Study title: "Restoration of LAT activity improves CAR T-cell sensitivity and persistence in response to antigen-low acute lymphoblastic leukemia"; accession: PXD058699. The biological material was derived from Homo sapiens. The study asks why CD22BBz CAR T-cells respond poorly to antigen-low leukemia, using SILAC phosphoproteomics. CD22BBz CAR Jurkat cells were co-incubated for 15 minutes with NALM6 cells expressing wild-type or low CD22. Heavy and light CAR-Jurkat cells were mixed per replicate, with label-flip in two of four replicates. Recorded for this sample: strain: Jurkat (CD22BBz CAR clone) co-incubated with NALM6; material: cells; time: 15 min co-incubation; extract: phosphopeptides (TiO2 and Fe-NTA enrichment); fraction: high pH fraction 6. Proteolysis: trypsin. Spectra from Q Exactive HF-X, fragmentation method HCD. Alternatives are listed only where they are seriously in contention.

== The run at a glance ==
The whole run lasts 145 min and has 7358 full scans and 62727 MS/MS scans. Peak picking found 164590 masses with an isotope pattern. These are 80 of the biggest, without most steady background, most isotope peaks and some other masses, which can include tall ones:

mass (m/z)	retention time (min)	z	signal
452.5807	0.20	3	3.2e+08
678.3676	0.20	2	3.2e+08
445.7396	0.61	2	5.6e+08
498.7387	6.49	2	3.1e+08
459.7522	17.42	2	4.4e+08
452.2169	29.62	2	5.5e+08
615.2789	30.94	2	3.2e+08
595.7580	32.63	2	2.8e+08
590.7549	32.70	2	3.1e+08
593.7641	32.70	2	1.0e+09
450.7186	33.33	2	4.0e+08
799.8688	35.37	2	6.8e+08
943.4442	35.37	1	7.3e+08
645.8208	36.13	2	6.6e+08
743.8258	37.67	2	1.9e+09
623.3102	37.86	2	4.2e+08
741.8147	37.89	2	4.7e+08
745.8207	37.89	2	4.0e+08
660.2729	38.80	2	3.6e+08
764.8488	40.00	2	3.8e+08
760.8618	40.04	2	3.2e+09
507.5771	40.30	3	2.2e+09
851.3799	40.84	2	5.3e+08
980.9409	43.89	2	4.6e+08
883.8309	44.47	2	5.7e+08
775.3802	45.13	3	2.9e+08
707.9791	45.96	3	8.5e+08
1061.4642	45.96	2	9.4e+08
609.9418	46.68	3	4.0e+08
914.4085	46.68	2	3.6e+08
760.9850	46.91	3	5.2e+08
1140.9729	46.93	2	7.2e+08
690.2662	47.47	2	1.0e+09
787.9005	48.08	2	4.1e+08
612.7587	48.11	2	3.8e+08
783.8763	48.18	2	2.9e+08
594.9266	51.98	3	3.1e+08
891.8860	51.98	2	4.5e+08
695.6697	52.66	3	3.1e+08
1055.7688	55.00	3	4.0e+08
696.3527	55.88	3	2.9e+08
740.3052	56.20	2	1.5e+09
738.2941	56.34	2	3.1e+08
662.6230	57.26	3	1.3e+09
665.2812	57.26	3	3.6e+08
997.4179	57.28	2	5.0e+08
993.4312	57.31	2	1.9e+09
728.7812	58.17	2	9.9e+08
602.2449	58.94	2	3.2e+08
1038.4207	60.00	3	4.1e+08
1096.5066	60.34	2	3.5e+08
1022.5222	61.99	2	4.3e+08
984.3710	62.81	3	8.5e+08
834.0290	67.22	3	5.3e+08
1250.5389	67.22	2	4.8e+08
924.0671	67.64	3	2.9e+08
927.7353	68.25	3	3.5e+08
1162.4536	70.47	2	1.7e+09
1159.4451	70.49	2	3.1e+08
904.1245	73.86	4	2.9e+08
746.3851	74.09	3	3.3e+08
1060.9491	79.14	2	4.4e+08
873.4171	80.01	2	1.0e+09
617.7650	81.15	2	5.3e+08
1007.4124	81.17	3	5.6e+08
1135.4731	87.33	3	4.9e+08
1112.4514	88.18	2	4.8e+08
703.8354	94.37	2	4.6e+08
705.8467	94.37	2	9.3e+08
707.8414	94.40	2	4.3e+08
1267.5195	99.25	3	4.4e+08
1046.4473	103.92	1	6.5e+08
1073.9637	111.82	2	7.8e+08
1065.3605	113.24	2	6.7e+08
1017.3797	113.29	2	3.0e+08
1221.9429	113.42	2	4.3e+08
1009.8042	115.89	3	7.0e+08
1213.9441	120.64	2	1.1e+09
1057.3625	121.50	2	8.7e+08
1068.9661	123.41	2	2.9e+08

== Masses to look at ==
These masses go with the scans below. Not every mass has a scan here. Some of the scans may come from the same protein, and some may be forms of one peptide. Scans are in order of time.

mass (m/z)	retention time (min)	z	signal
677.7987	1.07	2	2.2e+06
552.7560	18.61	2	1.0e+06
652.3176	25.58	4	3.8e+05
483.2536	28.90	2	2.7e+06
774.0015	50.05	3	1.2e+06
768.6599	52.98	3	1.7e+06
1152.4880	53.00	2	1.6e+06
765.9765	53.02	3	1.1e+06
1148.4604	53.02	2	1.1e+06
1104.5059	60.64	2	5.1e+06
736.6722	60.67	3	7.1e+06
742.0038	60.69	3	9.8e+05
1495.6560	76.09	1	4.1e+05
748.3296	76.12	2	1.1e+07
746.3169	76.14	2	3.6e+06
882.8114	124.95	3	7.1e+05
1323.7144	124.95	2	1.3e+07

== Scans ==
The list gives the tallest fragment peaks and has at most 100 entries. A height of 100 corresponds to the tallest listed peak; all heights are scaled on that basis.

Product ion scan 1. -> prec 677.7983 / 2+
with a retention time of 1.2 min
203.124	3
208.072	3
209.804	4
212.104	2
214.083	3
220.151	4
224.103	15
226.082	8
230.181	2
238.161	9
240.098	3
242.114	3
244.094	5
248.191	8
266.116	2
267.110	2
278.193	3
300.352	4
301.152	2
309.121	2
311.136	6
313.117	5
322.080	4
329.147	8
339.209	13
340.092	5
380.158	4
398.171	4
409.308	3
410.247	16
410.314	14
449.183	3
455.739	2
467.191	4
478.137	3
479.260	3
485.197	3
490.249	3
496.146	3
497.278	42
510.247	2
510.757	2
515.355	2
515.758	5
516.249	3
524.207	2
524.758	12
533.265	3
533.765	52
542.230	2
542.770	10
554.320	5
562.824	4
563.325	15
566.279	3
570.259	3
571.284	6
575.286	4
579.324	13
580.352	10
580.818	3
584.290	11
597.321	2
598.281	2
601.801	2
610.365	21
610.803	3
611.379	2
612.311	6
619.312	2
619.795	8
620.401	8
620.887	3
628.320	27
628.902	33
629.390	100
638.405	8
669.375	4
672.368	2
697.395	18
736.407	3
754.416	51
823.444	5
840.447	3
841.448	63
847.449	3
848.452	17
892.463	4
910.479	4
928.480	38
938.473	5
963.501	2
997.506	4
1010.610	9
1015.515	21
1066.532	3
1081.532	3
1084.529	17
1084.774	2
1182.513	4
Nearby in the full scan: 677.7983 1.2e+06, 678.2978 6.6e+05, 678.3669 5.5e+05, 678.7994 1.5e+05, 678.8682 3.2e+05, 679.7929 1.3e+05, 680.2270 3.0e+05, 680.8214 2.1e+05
Suggested sequence: ATS[+79.9663]SSSGSLSATGR[+6.0201], strong, 90%
Marked peaks: 220.151 is y2-H2O, 238.161 is y2, 242.114 is b3-H3PO4, 322.080 is b3-H2O, 329.147 is b4-H3PO4, 339.209 is y3, 340.092 is b3, 410.247 is y4, 455.739 is y10-H2O 2+, 496.146 is b5-H2O, 497.278 is y5, 542.770 is y12-H3PO4 2+, 610.365 is y6, 697.395 is y7, 736.407 is y8-H2O, 754.416 is y8, 823.444 is y9-H2O, 841.448 is y9, 910.479 is y10-H2O, 928.480 is y10, 997.506 is y11-H2O, 1015.515 is y11, 1084.529 is y12-H3PO4, 1182.513 is y12

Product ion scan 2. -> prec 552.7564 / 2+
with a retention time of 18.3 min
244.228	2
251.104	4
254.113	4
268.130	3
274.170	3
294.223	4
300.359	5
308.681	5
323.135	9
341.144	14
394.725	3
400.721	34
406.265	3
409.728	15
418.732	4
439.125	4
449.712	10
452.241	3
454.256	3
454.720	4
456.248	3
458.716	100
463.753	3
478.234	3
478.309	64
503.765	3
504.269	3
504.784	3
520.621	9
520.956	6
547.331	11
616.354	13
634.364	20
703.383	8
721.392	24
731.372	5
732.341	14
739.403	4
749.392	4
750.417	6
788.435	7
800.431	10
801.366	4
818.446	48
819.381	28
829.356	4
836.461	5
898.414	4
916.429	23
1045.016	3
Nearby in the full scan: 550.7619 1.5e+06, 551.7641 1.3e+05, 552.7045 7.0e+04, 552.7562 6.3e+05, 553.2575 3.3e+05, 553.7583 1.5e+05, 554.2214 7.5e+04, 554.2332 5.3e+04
Suggested sequence: STPSSS[+79.9663]PSLR[+6.0201], very strong, 98%
Marked peaks: 268.130 is b3-H2O, 274.170 is y5-H3PO4 2+, 294.223 is y2, 409.728 is y8-H3PO4 2+, 439.125 is internal PSSS[+79.9663], 449.712 is y8-H2O 2+, 458.716 is y8 2+, 478.309 is y4, 503.765 is parent-H3PO4 2+, 504.269 is parent-H3PO4 2+ 13C, 547.331 is y5-H3PO4, 634.364 is y6-H3PO4, 721.392 is y7-H3PO4, 732.341 is y6, 801.366 is y7-H2O, 818.446 is y8-H3PO4, 819.381 is y7, 898.414 is y8-H2O, 916.429 is y8

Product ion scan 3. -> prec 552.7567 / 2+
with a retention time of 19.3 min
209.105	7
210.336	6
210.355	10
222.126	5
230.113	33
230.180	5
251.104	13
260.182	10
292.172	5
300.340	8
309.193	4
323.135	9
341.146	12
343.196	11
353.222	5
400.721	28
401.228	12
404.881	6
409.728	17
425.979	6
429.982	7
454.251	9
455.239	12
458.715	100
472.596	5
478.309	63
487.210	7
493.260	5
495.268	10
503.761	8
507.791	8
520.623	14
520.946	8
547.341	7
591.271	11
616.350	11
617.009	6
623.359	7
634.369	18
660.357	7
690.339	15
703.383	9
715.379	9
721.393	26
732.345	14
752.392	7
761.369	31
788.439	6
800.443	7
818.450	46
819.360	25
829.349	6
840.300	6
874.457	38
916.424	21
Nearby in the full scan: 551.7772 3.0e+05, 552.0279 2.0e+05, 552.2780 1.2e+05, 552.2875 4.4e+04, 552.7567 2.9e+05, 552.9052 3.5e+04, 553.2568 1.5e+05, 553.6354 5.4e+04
The same precursor as scan 2. Shared peaks include that scan's y4, y6, y8 and y8 2+.
Suggested sequence: STPSSS[+79.9663]PSLR[+6.0201], moderate, 65% or STPSS[+79.9663]SPSLR[+6.0201], very weak, 15%
Marked peaks for the first candidate: 409.728 is y8-H3PO4 2+, 458.715 is y8 2+, 478.309 is y4, 721.393 is y7-H3PO4, 732.345 is y6, 818.450 is y8-H3PO4, 916.424 is y8

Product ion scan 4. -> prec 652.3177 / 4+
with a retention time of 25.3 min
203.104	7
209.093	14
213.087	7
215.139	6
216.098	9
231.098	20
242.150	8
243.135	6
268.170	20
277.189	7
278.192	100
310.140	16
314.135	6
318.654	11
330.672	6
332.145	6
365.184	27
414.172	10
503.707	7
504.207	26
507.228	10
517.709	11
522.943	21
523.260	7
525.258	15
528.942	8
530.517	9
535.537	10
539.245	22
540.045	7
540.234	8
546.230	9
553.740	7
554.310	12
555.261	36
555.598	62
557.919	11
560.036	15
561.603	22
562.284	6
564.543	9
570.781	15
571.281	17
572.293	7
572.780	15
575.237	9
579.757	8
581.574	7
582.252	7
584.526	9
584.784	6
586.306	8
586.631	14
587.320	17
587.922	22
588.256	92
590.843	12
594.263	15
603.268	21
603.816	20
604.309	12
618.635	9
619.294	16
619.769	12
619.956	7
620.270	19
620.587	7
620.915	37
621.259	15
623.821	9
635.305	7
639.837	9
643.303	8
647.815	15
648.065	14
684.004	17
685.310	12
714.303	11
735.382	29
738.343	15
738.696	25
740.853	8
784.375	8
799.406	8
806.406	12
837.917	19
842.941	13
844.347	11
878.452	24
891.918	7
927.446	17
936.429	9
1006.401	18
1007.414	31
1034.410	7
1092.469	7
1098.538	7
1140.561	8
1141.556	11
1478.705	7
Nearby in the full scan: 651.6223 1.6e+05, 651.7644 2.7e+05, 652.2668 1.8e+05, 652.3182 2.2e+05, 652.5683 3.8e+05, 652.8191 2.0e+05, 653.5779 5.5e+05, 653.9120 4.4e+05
Suggested sequence: QPTETPVASQSSDK[+4.0251]PSR[+6.0201]DPET[+79.9663]PR[+6.0201], very strong, 99%
Marked peaks: 209.093 is b2-NH3, 268.170 is internal PVA, 278.192 is y2, 310.140 is b3-NH3, 314.135 is internal TET-H2O, 332.145 is internal TET, 523.260 is y13 3+, 525.258 is y8 2+, 539.245 is b5-H2O, 540.234 is b5-NH3, 570.781 is y20 4+, 587.320 is y5-H3PO4, 588.256 is y4, 590.843 is y10-H3PO4 2+, 618.635 is y16 3+, 639.837 is y10 2+, 647.815 is parent-H2O 4+, 648.065 is parent-NH3 4+, 684.004 is y18 3+, 685.310 is y5, 735.382 is y13-H3PO4 2+, 740.853 is y12 2+, 784.375 is y13 2+, 799.406 is y14-H3PO4 2+, 806.406 is b8-H2O, 842.941 is y15-H3PO4 2+, 878.452 is y16-H3PO4 2+, 891.918 is y15 2+, 927.446 is y16 2+, 1140.561 is y20 2+

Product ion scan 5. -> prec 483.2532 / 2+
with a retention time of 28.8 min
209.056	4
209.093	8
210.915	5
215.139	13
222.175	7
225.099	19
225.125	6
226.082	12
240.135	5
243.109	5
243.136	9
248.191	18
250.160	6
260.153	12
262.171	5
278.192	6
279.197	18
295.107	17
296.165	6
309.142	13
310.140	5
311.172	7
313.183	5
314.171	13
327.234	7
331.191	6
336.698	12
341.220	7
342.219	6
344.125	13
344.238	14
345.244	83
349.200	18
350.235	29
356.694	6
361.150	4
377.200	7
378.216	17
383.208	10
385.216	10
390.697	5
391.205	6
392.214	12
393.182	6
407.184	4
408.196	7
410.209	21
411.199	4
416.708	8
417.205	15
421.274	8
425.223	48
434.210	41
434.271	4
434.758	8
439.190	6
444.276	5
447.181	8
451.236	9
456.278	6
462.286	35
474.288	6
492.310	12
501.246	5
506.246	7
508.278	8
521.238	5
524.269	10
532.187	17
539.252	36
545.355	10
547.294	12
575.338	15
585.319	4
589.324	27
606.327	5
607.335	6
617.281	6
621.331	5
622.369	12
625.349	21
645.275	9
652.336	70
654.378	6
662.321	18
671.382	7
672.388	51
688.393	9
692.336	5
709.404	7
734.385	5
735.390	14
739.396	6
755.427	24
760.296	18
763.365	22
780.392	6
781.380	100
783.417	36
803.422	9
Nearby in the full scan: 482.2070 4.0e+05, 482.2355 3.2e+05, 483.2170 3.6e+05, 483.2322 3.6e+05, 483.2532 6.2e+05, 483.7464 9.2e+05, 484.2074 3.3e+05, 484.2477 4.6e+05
Suggested sequence: ALELENDR[+6.0201], very strong, 99%
Marked peaks: 296.165 is y2, 314.171 is b3, 393.182 is y3-NH3, 410.209 is y3, 521.238 is y4-H2O, 539.252 is y4, 652.336 is y5, 763.365 is y6-H2O, 781.380 is y6

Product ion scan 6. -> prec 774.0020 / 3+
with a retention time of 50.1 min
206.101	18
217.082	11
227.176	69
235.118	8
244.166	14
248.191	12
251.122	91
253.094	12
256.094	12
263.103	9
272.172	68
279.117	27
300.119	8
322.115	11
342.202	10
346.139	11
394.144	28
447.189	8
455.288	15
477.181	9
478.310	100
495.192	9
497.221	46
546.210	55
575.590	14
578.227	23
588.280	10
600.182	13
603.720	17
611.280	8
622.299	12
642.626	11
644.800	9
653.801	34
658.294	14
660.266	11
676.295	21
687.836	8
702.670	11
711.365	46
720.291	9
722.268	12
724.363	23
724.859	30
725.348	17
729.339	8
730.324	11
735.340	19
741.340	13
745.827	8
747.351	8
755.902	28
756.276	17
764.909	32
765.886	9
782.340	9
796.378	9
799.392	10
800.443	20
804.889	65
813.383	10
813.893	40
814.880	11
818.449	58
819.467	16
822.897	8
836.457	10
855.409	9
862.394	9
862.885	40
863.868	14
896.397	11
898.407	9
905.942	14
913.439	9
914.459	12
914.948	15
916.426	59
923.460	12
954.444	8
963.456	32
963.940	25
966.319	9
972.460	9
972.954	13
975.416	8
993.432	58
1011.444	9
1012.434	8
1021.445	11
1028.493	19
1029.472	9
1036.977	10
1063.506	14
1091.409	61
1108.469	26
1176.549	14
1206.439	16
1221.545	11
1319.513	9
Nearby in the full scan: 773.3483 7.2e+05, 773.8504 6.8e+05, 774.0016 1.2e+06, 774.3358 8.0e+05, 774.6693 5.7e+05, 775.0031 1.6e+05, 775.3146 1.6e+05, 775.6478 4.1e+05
Suggested sequence: MFDTTPHSGR[+6.0201]ST[+79.9663]PSSS[+79.9663]PSLR[+6.0201], weak, 50% or MFDTTPHSGR[+6.0201]ST[+79.9663]PSS[+79.9663]SPSLR[+6.0201], very weak, 10% or MFDTTPHSGR[+6.0201]S[+79.9663]TPSSS[+79.9663]PSLR[+6.0201], very weak, 10% or MFDTTPHS[+79.9663]GR[+6.0201]STPSSS[+79.9663]PSLR[+6.0201], very weak, 10%
Marked peaks for the first candidate: 251.122 is a2, 279.117 is b2, 394.144 is b3, 477.181 is b4-H2O, 478.310 is y4, 495.192 is b4, 578.227 is b5-H2O, 653.801 is b12-H3PO4 2+, 730.324 is y19 3+, 741.340 is parent-H3PO4 3+, 745.827 is y13 2+, 813.893 is y15-H3PO4 2+, 818.449 is y8-H3PO4, 862.885 is y15 2+, 898.407 is y8-H2O, 914.948 is y17-H3PO4 2+, 916.426 is y8, 963.940 is y17 2+, 972.460 is y18-H3PO4 2+, 972.954 is y18-H3PO4 2+ 13C, 1012.434 is y18-H2O 2+, 1021.445 is y18 2+

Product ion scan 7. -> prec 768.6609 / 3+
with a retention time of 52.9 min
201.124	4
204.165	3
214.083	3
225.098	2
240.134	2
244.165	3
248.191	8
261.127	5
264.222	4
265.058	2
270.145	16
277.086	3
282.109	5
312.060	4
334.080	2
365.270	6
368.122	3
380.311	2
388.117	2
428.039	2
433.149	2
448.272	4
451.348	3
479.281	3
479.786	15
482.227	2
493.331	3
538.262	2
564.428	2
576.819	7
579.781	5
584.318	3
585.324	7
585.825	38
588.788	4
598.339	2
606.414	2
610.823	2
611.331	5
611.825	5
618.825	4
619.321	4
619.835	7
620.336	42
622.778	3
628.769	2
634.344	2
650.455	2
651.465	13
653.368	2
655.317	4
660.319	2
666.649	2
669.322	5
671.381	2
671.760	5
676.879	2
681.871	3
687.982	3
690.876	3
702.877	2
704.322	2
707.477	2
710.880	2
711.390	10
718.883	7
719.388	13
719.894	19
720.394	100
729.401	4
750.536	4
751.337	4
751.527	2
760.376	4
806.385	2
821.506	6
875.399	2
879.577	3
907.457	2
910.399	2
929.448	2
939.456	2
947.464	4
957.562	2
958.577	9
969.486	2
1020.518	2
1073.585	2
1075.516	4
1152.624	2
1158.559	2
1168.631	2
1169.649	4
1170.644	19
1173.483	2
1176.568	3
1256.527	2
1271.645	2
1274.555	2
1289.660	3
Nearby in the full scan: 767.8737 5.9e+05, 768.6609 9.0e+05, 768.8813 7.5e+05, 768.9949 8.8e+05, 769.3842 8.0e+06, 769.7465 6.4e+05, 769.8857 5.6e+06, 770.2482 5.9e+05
Suggested sequence: SGS[+79.9663]PSDNS[+79.9663]GAEEM[+15.9949]EVSLAK[+4.0251]PK[+4.0251], very weak, 25% or SGS[+79.9663]PS[+79.9663]DNSGAEEM[+15.9949]EVSLAK[+4.0251]PK[+4.0251], very weak, 25% or S[+79.9663]GSPS[+79.9663]DNSGAEEM[+15.9949]EVSLAK[+4.0251]PK[+4.0251], very weak, 20% or S[+79.9663]GSPSDNS[+79.9663]GAEEM[+15.9949]EVSLAK[+4.0251]PK[+4.0251], very weak, 15%
Marked peaks for the first candidate: 214.083 is b3-H3PO4, 248.191 is y2, 312.060 is b3, 380.311 is y3, 451.348 is y4, 564.428 is y5, 634.344 is y11-NH3 2+, 651.465 is y6, 750.536 is y7, 879.577 is y8

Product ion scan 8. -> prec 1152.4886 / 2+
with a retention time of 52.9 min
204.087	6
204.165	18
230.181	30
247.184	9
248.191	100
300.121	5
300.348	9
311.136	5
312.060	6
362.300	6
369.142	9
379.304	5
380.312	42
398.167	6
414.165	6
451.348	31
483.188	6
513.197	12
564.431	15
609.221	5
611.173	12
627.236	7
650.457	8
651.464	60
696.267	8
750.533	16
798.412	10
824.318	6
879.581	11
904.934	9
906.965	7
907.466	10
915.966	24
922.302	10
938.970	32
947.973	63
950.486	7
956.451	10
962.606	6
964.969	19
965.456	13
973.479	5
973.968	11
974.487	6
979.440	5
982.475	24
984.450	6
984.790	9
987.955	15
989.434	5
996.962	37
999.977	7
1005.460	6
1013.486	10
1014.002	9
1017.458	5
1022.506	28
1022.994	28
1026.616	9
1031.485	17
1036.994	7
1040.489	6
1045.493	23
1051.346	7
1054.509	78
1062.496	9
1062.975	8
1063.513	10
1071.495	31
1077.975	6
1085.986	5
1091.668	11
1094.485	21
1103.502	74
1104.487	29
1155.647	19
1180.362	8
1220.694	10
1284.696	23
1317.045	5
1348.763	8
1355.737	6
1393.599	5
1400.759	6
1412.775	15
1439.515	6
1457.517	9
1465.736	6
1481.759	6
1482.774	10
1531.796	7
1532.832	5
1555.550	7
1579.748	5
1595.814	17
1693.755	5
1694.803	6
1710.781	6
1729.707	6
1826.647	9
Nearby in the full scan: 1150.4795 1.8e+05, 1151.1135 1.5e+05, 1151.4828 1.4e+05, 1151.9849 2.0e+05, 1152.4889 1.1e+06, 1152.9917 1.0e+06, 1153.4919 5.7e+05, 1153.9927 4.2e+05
Suggested sequence: SGS[+79.9663]PSDNS[+79.9663]GAEEM[+15.9949]EVSLAK[+4.0251]PK[+4.0251], strong, 85% or S[+79.9663]GSPSDNS[+79.9663]GAEEM[+15.9949]EVSLAK[+4.0251]PK[+4.0251], very weak, 10%
Marked peaks for the first candidate: 204.165 is internal AK[+4.0251], 230.181 is y2-H2O, 248.191 is y2, 300.121 is internal PSD, 311.136 is b4-H3PO4, 312.060 is b3, 362.300 is y3-H2O, 380.312 is y3, 398.167 is b5-H3PO4, 414.165 is internal PSDN, 451.348 is y4, 513.197 is b6-H3PO4, 564.431 is y5, 611.173 is b6, 627.236 is b7-H3PO4, 651.464 is y6, 750.533 is y7, 798.412 is y15-H3PO4 2+, 879.581 is y8, 922.302 is b10-H3PO4, 947.973 is y18-H3PO4 2+, 987.955 is y18-H2O 2+, 996.962 is y18 2+, 1026.616 is y9, 1031.485 is y19-H3PO4 2+, 1051.346 is b11-H3PO4, 1103.502 is parent-H3PO4 2+, 1155.647 is y10, 1220.694 is y11-CH4SO, 1284.696 is y11, 1348.763 is y13-CH4SO, 1355.737 is y12, 1412.775 is y13, 1481.759 is y14-H3PO4, 1482.774 is y14-H3PO4 13C, 1555.550 is b15-H3PO4, 1579.748 is y14, 1595.814 is y15-H3PO4

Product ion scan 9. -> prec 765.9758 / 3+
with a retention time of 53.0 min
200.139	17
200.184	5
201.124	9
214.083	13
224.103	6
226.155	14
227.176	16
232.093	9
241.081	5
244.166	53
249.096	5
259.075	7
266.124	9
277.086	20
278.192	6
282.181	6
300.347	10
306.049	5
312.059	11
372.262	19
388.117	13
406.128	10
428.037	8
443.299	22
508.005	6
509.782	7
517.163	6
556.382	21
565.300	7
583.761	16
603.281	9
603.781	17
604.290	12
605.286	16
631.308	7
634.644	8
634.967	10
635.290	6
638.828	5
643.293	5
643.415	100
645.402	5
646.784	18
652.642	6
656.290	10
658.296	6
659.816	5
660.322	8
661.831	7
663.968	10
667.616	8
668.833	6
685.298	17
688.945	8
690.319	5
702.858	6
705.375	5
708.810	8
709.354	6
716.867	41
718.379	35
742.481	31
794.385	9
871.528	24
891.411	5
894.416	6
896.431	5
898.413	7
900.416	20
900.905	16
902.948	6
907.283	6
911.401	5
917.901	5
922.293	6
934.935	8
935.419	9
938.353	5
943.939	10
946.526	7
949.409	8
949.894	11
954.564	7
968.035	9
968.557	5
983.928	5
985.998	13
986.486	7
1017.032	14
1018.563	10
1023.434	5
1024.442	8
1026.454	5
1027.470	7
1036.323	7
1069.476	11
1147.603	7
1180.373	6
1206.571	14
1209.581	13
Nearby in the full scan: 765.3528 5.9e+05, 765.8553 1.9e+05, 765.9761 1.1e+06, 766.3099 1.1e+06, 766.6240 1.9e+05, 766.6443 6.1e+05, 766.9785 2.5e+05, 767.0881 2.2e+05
Compared with scan 8, the neutral mass is about 8.06 Da lighter. Shared peaks include scan 8's b3. Shifted by that mass: scan 8's y3 to 372.262, y4 to 443.299, y5 to 556.382, y6 to 643.415, y7 to 742.481.
Suggested sequence: SGS[+79.9663]PSDNS[+79.9663]GAEEM[+15.9949]EVSLAKPK, weak, 60% or SGSPS[+79.9663]DNS[+79.9663]GAEEM[+15.9949]EVSLAKPK, very weak, 15% or SGS[+79.9663]PS[+79.9663]DNSGAEEM[+15.9949]EVSLAKPK, very weak, 10% or S[+79.9663]GSPSDNS[+79.9663]GAEEM[+15.9949]EVSLAKPK, very weak, 10%
Marked peaks for the first candidate: 214.083 is b3-H3PO4, 226.155 is y2-H2O, 244.166 is y2, 312.059 is b3, 372.262 is y3, 388.117 is internal EEM[+15.9949]-H2O, 406.128 is internal EEM[+15.9949], 443.299 is y4, 509.782 is y9 2+, 556.382 is y5, 565.300 is y10-H2O 2+, 638.828 is y11 2+, 643.415 is y6, 702.858 is y13 2+, 742.481 is y7, 794.385 is y15-H3PO4 2+, 871.528 is y8, 922.293 is b10-H3PO4, 943.939 is y18-H3PO4 2+, 954.564 is y9-CH4SO, 983.928 is y18-H2O 2+, 1018.563 is y9, 1147.603 is y10, 1180.373 is b12-H3PO4

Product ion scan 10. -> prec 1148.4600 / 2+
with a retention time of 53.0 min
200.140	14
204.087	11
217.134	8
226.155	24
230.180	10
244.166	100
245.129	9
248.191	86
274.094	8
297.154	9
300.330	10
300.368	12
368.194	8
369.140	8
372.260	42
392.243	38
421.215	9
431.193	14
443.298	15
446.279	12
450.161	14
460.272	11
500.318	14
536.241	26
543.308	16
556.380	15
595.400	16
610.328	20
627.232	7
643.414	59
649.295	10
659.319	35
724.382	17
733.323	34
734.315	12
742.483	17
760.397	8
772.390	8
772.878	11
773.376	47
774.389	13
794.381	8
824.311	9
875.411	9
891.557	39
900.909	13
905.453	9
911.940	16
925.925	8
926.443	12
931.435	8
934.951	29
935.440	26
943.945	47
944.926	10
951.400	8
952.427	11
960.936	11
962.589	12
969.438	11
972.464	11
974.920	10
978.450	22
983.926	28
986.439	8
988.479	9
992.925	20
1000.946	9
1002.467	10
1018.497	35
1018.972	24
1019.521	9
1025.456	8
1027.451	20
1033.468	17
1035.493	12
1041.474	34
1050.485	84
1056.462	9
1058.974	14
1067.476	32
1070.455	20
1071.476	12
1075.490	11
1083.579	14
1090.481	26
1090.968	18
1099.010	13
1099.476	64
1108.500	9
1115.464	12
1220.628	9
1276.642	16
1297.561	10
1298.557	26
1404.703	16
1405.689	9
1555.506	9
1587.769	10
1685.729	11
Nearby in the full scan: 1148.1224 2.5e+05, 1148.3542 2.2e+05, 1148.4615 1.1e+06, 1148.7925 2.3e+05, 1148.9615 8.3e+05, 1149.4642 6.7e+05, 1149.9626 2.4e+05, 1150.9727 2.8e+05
Against scan 8, this peptide measures about 8.06 Da lighter. Shifted by that mass: that scan's y3 to 372.260, y4 to 443.298, y5 to 556.380, y6 to 643.414, y7 to 742.483.
Suggested sequence: SGS[+79.9663]PSDNS[+79.9663]GAEEM[+15.9949]EVSLAKPK, weak, 55% or S[+79.9663]GSPSDNS[+79.9663]GAEEM[+15.9949]EVSLAKPK, weak, 40%
Marked peaks for the first candidate: 226.155 is y2-H2O, 244.166 is y2, 372.260 is y3, 443.298 is y4, 556.380 is y5, 627.232 is b7-H3PO4, 643.414 is y6, 742.483 is y7, 794.381 is y15-H3PO4 2+, 943.945 is y18-H3PO4 2+, 960.936 is y18-CH4SO 2+, 983.926 is y18-H2O 2+, 992.925 is y18 2+, 1027.451 is y19-H3PO4 2+, 1099.476 is parent-H3PO4 2+, 1276.642 is y11, 1404.703 is y13, 1555.506 is b15-H3PO4, 1587.769 is y15-H3PO4, 1685.729 is y15

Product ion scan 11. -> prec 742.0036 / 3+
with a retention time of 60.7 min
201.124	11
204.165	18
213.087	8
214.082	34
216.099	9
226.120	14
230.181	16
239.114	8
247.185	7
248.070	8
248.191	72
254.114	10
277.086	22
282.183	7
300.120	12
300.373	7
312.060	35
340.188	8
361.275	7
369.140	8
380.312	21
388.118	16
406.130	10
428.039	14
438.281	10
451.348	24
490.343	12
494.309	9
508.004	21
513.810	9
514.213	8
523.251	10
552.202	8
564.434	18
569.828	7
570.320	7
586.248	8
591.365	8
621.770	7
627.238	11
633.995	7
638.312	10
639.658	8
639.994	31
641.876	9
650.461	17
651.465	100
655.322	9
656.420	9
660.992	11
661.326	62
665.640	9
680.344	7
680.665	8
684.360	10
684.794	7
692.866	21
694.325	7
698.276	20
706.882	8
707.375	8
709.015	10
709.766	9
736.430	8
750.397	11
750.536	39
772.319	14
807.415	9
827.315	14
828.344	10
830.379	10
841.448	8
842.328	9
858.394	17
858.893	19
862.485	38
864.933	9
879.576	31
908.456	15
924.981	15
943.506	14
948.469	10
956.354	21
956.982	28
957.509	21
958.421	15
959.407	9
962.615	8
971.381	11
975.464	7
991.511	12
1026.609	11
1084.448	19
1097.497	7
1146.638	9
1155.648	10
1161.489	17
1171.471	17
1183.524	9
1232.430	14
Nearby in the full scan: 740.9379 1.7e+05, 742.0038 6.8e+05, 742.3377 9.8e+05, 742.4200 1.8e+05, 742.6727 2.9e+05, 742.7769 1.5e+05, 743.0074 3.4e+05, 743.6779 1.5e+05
Relative to scan 8, this peptide measures about 79.97 Da lighter. Shared peaks include scan 8's y3, y4, y5, y6, y7, y8, y9 and y10. Moved by the same mass, divided by the ion's charge: scan 8's y18 2+ to 956.982.
Suggested sequence: SGS[+79.9663]PSDNSGAEEM[+15.9949]EVSLAK[+4.0251]PK[+4.0251], moderate, 70% or S[+79.9663]GSPSDNSGAEEM[+15.9949]EVSLAK[+4.0251]PK[+4.0251], very weak, 25%
Marked peaks for the first candidate: 214.082 is b3-H3PO4, 216.099 is internal SGA, 230.181 is y2-H2O, 248.191 is y2, 300.120 is internal PSD, 312.060 is b3, 380.312 is y3, 388.118 is internal EEM[+15.9949]-H2O, 406.130 is internal EEM[+15.9949], 451.348 is y4, 513.810 is y9 2+, 564.434 is y5, 627.238 is b7-H3PO4, 651.465 is y6, 706.882 is y13 2+, 750.397 is y14 2+, 750.536 is y7, 807.415 is y15 2+, 842.328 is b10-H3PO4, 864.933 is y16 2+, 879.576 is y8, 908.456 is y17 2+, 924.981 is y18-CH4SO 2+, 948.469 is y18-NH3 2+, 956.982 is y18 2+, 962.615 is y9-CH4SO, 1026.609 is y9, 1155.648 is y10

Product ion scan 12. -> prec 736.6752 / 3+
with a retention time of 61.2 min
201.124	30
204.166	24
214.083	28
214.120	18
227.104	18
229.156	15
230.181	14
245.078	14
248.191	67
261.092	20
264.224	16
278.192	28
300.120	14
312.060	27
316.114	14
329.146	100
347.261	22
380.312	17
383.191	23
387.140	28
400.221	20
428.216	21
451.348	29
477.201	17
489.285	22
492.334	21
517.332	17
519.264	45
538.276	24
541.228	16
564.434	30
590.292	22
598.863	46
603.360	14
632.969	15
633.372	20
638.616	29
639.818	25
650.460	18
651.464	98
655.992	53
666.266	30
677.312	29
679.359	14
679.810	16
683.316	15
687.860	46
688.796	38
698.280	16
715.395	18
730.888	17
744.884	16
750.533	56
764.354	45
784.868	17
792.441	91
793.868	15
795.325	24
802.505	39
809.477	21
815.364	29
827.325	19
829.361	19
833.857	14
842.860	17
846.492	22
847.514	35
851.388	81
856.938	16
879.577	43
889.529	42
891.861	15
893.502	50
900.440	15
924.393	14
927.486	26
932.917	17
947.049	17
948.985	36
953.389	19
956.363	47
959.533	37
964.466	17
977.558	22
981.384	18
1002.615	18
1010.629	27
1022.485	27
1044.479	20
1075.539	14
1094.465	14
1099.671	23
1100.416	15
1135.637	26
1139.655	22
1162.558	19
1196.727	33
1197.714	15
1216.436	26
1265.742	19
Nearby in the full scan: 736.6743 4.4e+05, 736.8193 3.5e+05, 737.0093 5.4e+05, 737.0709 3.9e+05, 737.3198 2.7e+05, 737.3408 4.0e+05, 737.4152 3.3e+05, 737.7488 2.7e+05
Compared with scan 8, the neutral mass is about 95.96 Da lighter. Shared peaks include scan 8's b3, y2, y3, y4, y5, y6, y7 and y8. Moved by the same mass, divided by the ion's charge: scan 8's y18 2+ to 948.985.
Suggested sequence: SGS[+79.9663]PSDNSGAEEMEVSLAK[+4.0251]PK[+4.0251], strong, 85% or S[+79.9663]GSPSDNSGAEEMEVSLAK[+4.0251]PK[+4.0251], very weak, 10%
Marked peaks for the first candidate: 214.083 is b3-H3PO4, 230.181 is y2-H2O, 248.191 is y2, 312.060 is b3, 380.312 is y3, 451.348 is y4, 564.434 is y5, 651.464 is y6, 750.533 is y7, 856.938 is y16 2+, 879.577 is y8, 948.985 is y18 2+, 1100.416 is b12-H3PO4, 1139.655 is y10

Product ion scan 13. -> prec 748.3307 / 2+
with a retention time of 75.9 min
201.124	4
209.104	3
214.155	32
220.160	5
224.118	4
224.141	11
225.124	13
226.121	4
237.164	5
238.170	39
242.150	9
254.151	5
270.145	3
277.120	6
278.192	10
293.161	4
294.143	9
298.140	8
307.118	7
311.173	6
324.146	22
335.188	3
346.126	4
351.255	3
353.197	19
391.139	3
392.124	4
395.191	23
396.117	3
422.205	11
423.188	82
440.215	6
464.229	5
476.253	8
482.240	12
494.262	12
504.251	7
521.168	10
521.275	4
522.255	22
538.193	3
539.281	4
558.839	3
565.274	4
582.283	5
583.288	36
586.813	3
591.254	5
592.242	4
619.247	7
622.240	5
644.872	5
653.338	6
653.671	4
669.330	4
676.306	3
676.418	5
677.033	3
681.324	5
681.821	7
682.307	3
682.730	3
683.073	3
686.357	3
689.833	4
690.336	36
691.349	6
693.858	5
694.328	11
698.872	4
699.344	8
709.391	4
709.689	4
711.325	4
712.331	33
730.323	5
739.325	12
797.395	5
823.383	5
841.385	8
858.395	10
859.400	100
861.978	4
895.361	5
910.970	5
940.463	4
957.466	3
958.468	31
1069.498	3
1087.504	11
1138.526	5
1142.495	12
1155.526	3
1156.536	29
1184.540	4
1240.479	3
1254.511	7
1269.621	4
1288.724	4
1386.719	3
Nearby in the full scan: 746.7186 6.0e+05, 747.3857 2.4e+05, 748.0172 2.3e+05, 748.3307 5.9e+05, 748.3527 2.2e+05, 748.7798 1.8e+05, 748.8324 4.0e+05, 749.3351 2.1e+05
Suggested sequence: QLS[+79.9663]EVFETEDSK[+4.0251], very strong, 99%
Marked peaks: 214.155 is a2, 220.160 is y2-H2O, 224.141 is b2-H2O, 225.124 is b2-NH3, 238.170 is y2, 242.150 is b2, 277.120 is internal FE, 311.173 is b3-H3PO4, 335.188 is y3-H2O, 346.126 is internal TED, 353.197 is y3, 391.139 is b3-H2O, 392.124 is b3-NH3, 396.117 is internal S[+79.9663]EV, 440.215 is b4-H3PO4, 464.229 is y4-H2O, 482.240 is y4, 521.168 is b4-NH3, 538.193 is b4, 539.281 is b5-H3PO4, 565.274 is y5-H2O, 583.288 is y5, 619.247 is b5-H2O, 686.357 is b6-H3PO4, 699.344 is parent-H3PO4 2+, 712.331 is y6, 739.325 is parent-H2O 2+, 841.385 is y7-H2O, 859.400 is y7, 895.361 is b7-H2O, 940.463 is y8-H2O, 958.468 is y8, 1069.498 is y9-H2O, 1087.504 is y9, 1156.536 is y10-H3PO4, 1240.479 is b10-H2O, 1254.511 is y10, 1269.621 is y11-H3PO4

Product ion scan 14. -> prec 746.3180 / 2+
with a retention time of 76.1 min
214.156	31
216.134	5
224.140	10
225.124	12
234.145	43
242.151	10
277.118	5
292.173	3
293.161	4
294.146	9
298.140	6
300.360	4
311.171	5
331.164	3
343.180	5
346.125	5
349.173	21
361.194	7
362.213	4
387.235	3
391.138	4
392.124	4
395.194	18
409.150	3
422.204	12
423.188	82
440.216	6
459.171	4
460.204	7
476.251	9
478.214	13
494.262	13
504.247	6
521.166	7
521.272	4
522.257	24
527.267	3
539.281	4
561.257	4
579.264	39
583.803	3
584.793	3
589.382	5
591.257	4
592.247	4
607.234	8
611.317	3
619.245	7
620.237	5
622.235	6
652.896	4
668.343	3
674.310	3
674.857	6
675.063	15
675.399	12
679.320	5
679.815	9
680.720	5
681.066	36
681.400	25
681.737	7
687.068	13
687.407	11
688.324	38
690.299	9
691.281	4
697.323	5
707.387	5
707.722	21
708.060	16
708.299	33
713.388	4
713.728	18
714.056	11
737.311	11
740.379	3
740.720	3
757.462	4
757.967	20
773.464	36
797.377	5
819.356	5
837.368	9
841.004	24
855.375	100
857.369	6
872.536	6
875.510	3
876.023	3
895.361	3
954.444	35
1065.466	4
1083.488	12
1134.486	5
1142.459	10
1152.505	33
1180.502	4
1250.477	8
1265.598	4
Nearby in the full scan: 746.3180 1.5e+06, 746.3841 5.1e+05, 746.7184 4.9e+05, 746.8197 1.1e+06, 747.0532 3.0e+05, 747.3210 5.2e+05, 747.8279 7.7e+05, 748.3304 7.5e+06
Relative to scan 13, the neutral mass is about 4.03 Da lighter. The peaks in common include scan 13's b2. Moved by the same mass: that scan's y2 to 234.145, y3 to 349.173, y4 to 478.214, y5 to 579.264, y7 to 855.375.
Suggested sequence: QLS[+79.9663]EVFETEDSK, very strong, 99%
Marked peaks: 214.156 is a2, 216.134 is y2-H2O, 224.140 is b2-H2O, 225.124 is b2-NH3, 234.145 is y2, 242.151 is b2, 277.118 is internal FE, 311.171 is b3-H3PO4, 331.164 is y3-H2O, 346.125 is internal TED, 349.173 is y3, 391.138 is b3-H2O, 392.124 is b3-NH3, 409.150 is b3, 440.216 is b4-H3PO4, 460.204 is y4-H2O, 478.214 is y4, 521.166 is b4-NH3, 539.281 is b5-H3PO4, 561.257 is y5-H2O, 579.264 is y5, 619.245 is b5-H2O, 620.237 is b5-NH3, 690.299 is y6-H2O, 691.281 is y6-NH3, 697.323 is parent-H3PO4 2+, 737.311 is parent-H2O 2+, 837.368 is y7-H2O, 855.375 is y7, 895.361 is b7-H2O, 954.444 is y8, 1065.466 is y9-H2O, 1083.488 is y9, 1152.505 is y10-H3PO4, 1250.477 is y10, 1265.598 is y11-H3PO4

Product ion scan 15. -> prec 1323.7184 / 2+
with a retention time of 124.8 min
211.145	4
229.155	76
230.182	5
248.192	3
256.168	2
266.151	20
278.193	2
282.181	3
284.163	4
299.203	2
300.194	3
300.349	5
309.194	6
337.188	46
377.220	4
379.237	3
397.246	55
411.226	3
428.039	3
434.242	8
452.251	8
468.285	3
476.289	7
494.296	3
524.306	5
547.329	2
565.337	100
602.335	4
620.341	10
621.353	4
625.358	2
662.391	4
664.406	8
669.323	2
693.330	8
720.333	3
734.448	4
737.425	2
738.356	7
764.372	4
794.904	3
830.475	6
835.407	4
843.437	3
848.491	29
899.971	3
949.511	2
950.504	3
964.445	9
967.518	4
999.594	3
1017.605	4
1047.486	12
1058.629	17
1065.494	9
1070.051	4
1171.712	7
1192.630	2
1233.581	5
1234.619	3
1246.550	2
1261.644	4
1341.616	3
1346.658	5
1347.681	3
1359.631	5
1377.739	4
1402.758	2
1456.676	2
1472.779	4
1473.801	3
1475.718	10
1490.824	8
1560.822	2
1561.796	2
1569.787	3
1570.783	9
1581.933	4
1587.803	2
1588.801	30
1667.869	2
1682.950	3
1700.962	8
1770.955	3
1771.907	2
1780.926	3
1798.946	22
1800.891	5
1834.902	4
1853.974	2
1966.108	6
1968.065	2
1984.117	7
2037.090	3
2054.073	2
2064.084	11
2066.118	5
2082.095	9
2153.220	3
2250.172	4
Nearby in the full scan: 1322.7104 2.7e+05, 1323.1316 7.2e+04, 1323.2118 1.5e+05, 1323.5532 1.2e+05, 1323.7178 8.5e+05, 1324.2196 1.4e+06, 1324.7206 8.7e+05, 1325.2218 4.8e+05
Suggested sequence: K[+4.0251]PS[+79.9663]PAQAAETPALELPLPSVPAPAPL, strong, 90%
Marked peaks: 211.145 is y2-H2O, 229.155 is y2, 230.182 is b2, 266.151 is internal PAP, 282.181 is y3-H2O, 284.163 is internal PSV, 299.203 is b3-H3PO4, 300.194 is y3, 337.188 is internal PAPA, 379.237 is y4-H2O, 397.246 is y4, 411.226 is internal PALE, 434.242 is internal PAPAP, 452.251 is internal PSVPA, 468.285 is y5, 494.296 is internal PLPSV, 565.337 is y6, 664.406 is y7, 693.330 is b6, 737.425 is b8-H3PO4, 738.356 is b14 2+, 764.372 is b7, 794.904 is b15 2+, 830.475 is y9-H2O, 835.407 is b8, 843.437 is b16 2+, 848.491 is y9, 899.971 is b17 2+, 964.445 is b9, 967.518 is b10-H3PO4, 1047.486 is b10-H2O, 1058.629 is y11, 1065.494 is b10, 1171.712 is y12, 1233.581 is b12, 1346.658 is b13, 1377.739 is b14-H3PO4, 1475.718 is b14, 1490.824 is b15-H3PO4, 1570.783 is b15-H2O, 1581.933 is y16, 1588.801 is b15, 1700.962 is b17-H3PO4, 1780.926 is b17-H2O, 1798.946 is b17, 1984.117 is b20-H3PO4, 2064.084 is b20-H2O, 2082.095 is b20, 2153.220 is y22, 2250.172 is b22

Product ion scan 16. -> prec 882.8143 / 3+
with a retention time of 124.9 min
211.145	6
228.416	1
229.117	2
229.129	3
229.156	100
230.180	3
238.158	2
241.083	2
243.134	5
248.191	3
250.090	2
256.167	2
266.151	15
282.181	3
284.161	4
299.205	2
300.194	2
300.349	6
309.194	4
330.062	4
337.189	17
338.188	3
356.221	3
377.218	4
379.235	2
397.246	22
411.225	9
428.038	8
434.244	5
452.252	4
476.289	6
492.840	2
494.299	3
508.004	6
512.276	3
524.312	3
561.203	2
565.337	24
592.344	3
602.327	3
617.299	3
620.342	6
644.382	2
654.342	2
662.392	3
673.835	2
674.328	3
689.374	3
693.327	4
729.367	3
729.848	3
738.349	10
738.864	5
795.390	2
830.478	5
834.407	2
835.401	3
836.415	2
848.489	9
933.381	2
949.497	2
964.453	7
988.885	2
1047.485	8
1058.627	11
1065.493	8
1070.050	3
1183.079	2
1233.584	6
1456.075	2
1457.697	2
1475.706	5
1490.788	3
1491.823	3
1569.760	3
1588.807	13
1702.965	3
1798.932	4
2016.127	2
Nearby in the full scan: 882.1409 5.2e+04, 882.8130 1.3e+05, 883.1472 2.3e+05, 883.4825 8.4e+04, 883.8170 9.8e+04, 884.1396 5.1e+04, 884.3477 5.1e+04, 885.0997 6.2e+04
Same neutral mass as scan 15, at another charge and at about the same time. The peaks in common include that scan's b15, b17, y2, y3, y4, y6, y9 and y11.
Suggested sequence: K[+4.0251]PS[+79.9663]PAQAAETPALELPLPSVPAPAPL, strong, 90%
Marked peaks: 211.145 is y2-H2O, 229.156 is y2, 230.180 is b2, 243.134 is internal LE, 266.151 is internal PAP, 282.181 is y3-H2O, 284.161 is internal PSV, 299.205 is b3-H3PO4, 300.194 is y3, 337.189 is internal PAPA, 356.221 is internal LEL, 379.235 is y4-H2O, 397.246 is y4, 411.225 is internal PALE, 434.244 is internal PAPAP, 452.252 is internal PSVPA, 494.299 is internal PLPSV, 524.312 is internal PALEL, 565.337 is y6, 617.299 is b12 2+, 673.835 is b13 2+, 689.374 is b14-H3PO4 2+, 693.327 is b6, 729.848 is b14-NH3 2+, 738.349 is b14 2+, 830.478 is y9-H2O, 835.401 is b8, 848.489 is y9, 964.453 is b9, 1047.485 is b10-H2O, 1058.627 is y11, 1065.493 is b10, 1233.584 is b12, 1457.697 is b14-H2O, 1475.706 is b14, 1588.807 is b15, 1798.932 is b17

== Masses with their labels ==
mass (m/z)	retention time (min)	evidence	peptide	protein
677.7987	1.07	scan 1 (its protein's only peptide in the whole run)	ATS[+79.9663]SSSGSLSATGR[+6.0201]	LMNB2 (rests on one peptide)
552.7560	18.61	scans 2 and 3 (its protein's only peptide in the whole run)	STPSSS[+79.9663]PSLR[+6.0201]	GRAMD1A (rests on one peptide)
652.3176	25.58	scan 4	QPTETPVASQSSDK[+4.0251]PSR[+6.0201]DPET[+79.9663]PR[+6.0201]	CDCA3
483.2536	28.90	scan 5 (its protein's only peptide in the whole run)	ALELENDR[+6.0201]	LMNB2 (rests on one peptide)
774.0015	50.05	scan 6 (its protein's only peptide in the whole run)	MFDTTPHSGR[+6.0201]ST[+79.9663]PSSS[+79.9663]PSLR[+6.0201] (only a guess)	GRAMD1A, if the peptide is right (rests on one peptide)
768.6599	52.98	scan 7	SGS[+79.9663]PSDNS[+79.9663]GAEEM[+15.9949]EVSLAK[+4.0251]PK[+4.0251] (site uncertain)	AKT1
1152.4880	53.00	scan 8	SGS[+79.9663]PSDNS[+79.9663]GAEEM[+15.9949]EVSLAK[+4.0251]PK[+4.0251] (site uncertain)	AKT1
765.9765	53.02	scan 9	SGS[+79.9663]PSDNS[+79.9663]GAEEM[+15.9949]EVSLAKPK (site uncertain)	AKT1
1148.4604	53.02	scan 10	SGS[+79.9663]PSDNS[+79.9663]GAEEM[+15.9949]EVSLAKPK (site uncertain)	AKT1
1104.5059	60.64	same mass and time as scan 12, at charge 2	SGS[+79.9663]PSDNSGAEEMEVSLAK[+4.0251]PK[+4.0251] (site uncertain)	AKT1
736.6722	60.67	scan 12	SGS[+79.9663]PSDNSGAEEMEVSLAK[+4.0251]PK[+4.0251] (site uncertain)	AKT1
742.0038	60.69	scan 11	SGS[+79.9663]PSDNSGAEEM[+15.9949]EVSLAK[+4.0251]PK[+4.0251] (site uncertain)	AKT1
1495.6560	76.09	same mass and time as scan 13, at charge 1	QLS[+79.9663]EVFETEDSK[+4.0251]	CDCA3
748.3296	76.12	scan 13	QLS[+79.9663]EVFETEDSK[+4.0251]	CDCA3
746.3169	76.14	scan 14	QLS[+79.9663]EVFETEDSK	CDCA3
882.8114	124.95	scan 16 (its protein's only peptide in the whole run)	K[+4.0251]PS[+79.9663]PAQAAETPALELPLPSVPAPAPL	NELFB (rests on one peptide)
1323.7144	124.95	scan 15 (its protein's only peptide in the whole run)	K[+4.0251]PS[+79.9663]PAQAAETPALELPLPSVPAPAPL	NELFB (rests on one peptide)

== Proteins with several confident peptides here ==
- Scans 1 and 5: 2 peptides of Lamin-B2 (LMNB2, Q03252). These scans cover residues 66-73 and 417-430 of its 620 residues.
- Scans 4, 13 and 14: 2 peptides of Cell division cycle-associated protein 3 (CDCA3, Q99618). These scans cover residues 92-103 and 157-179 of its 268 residues.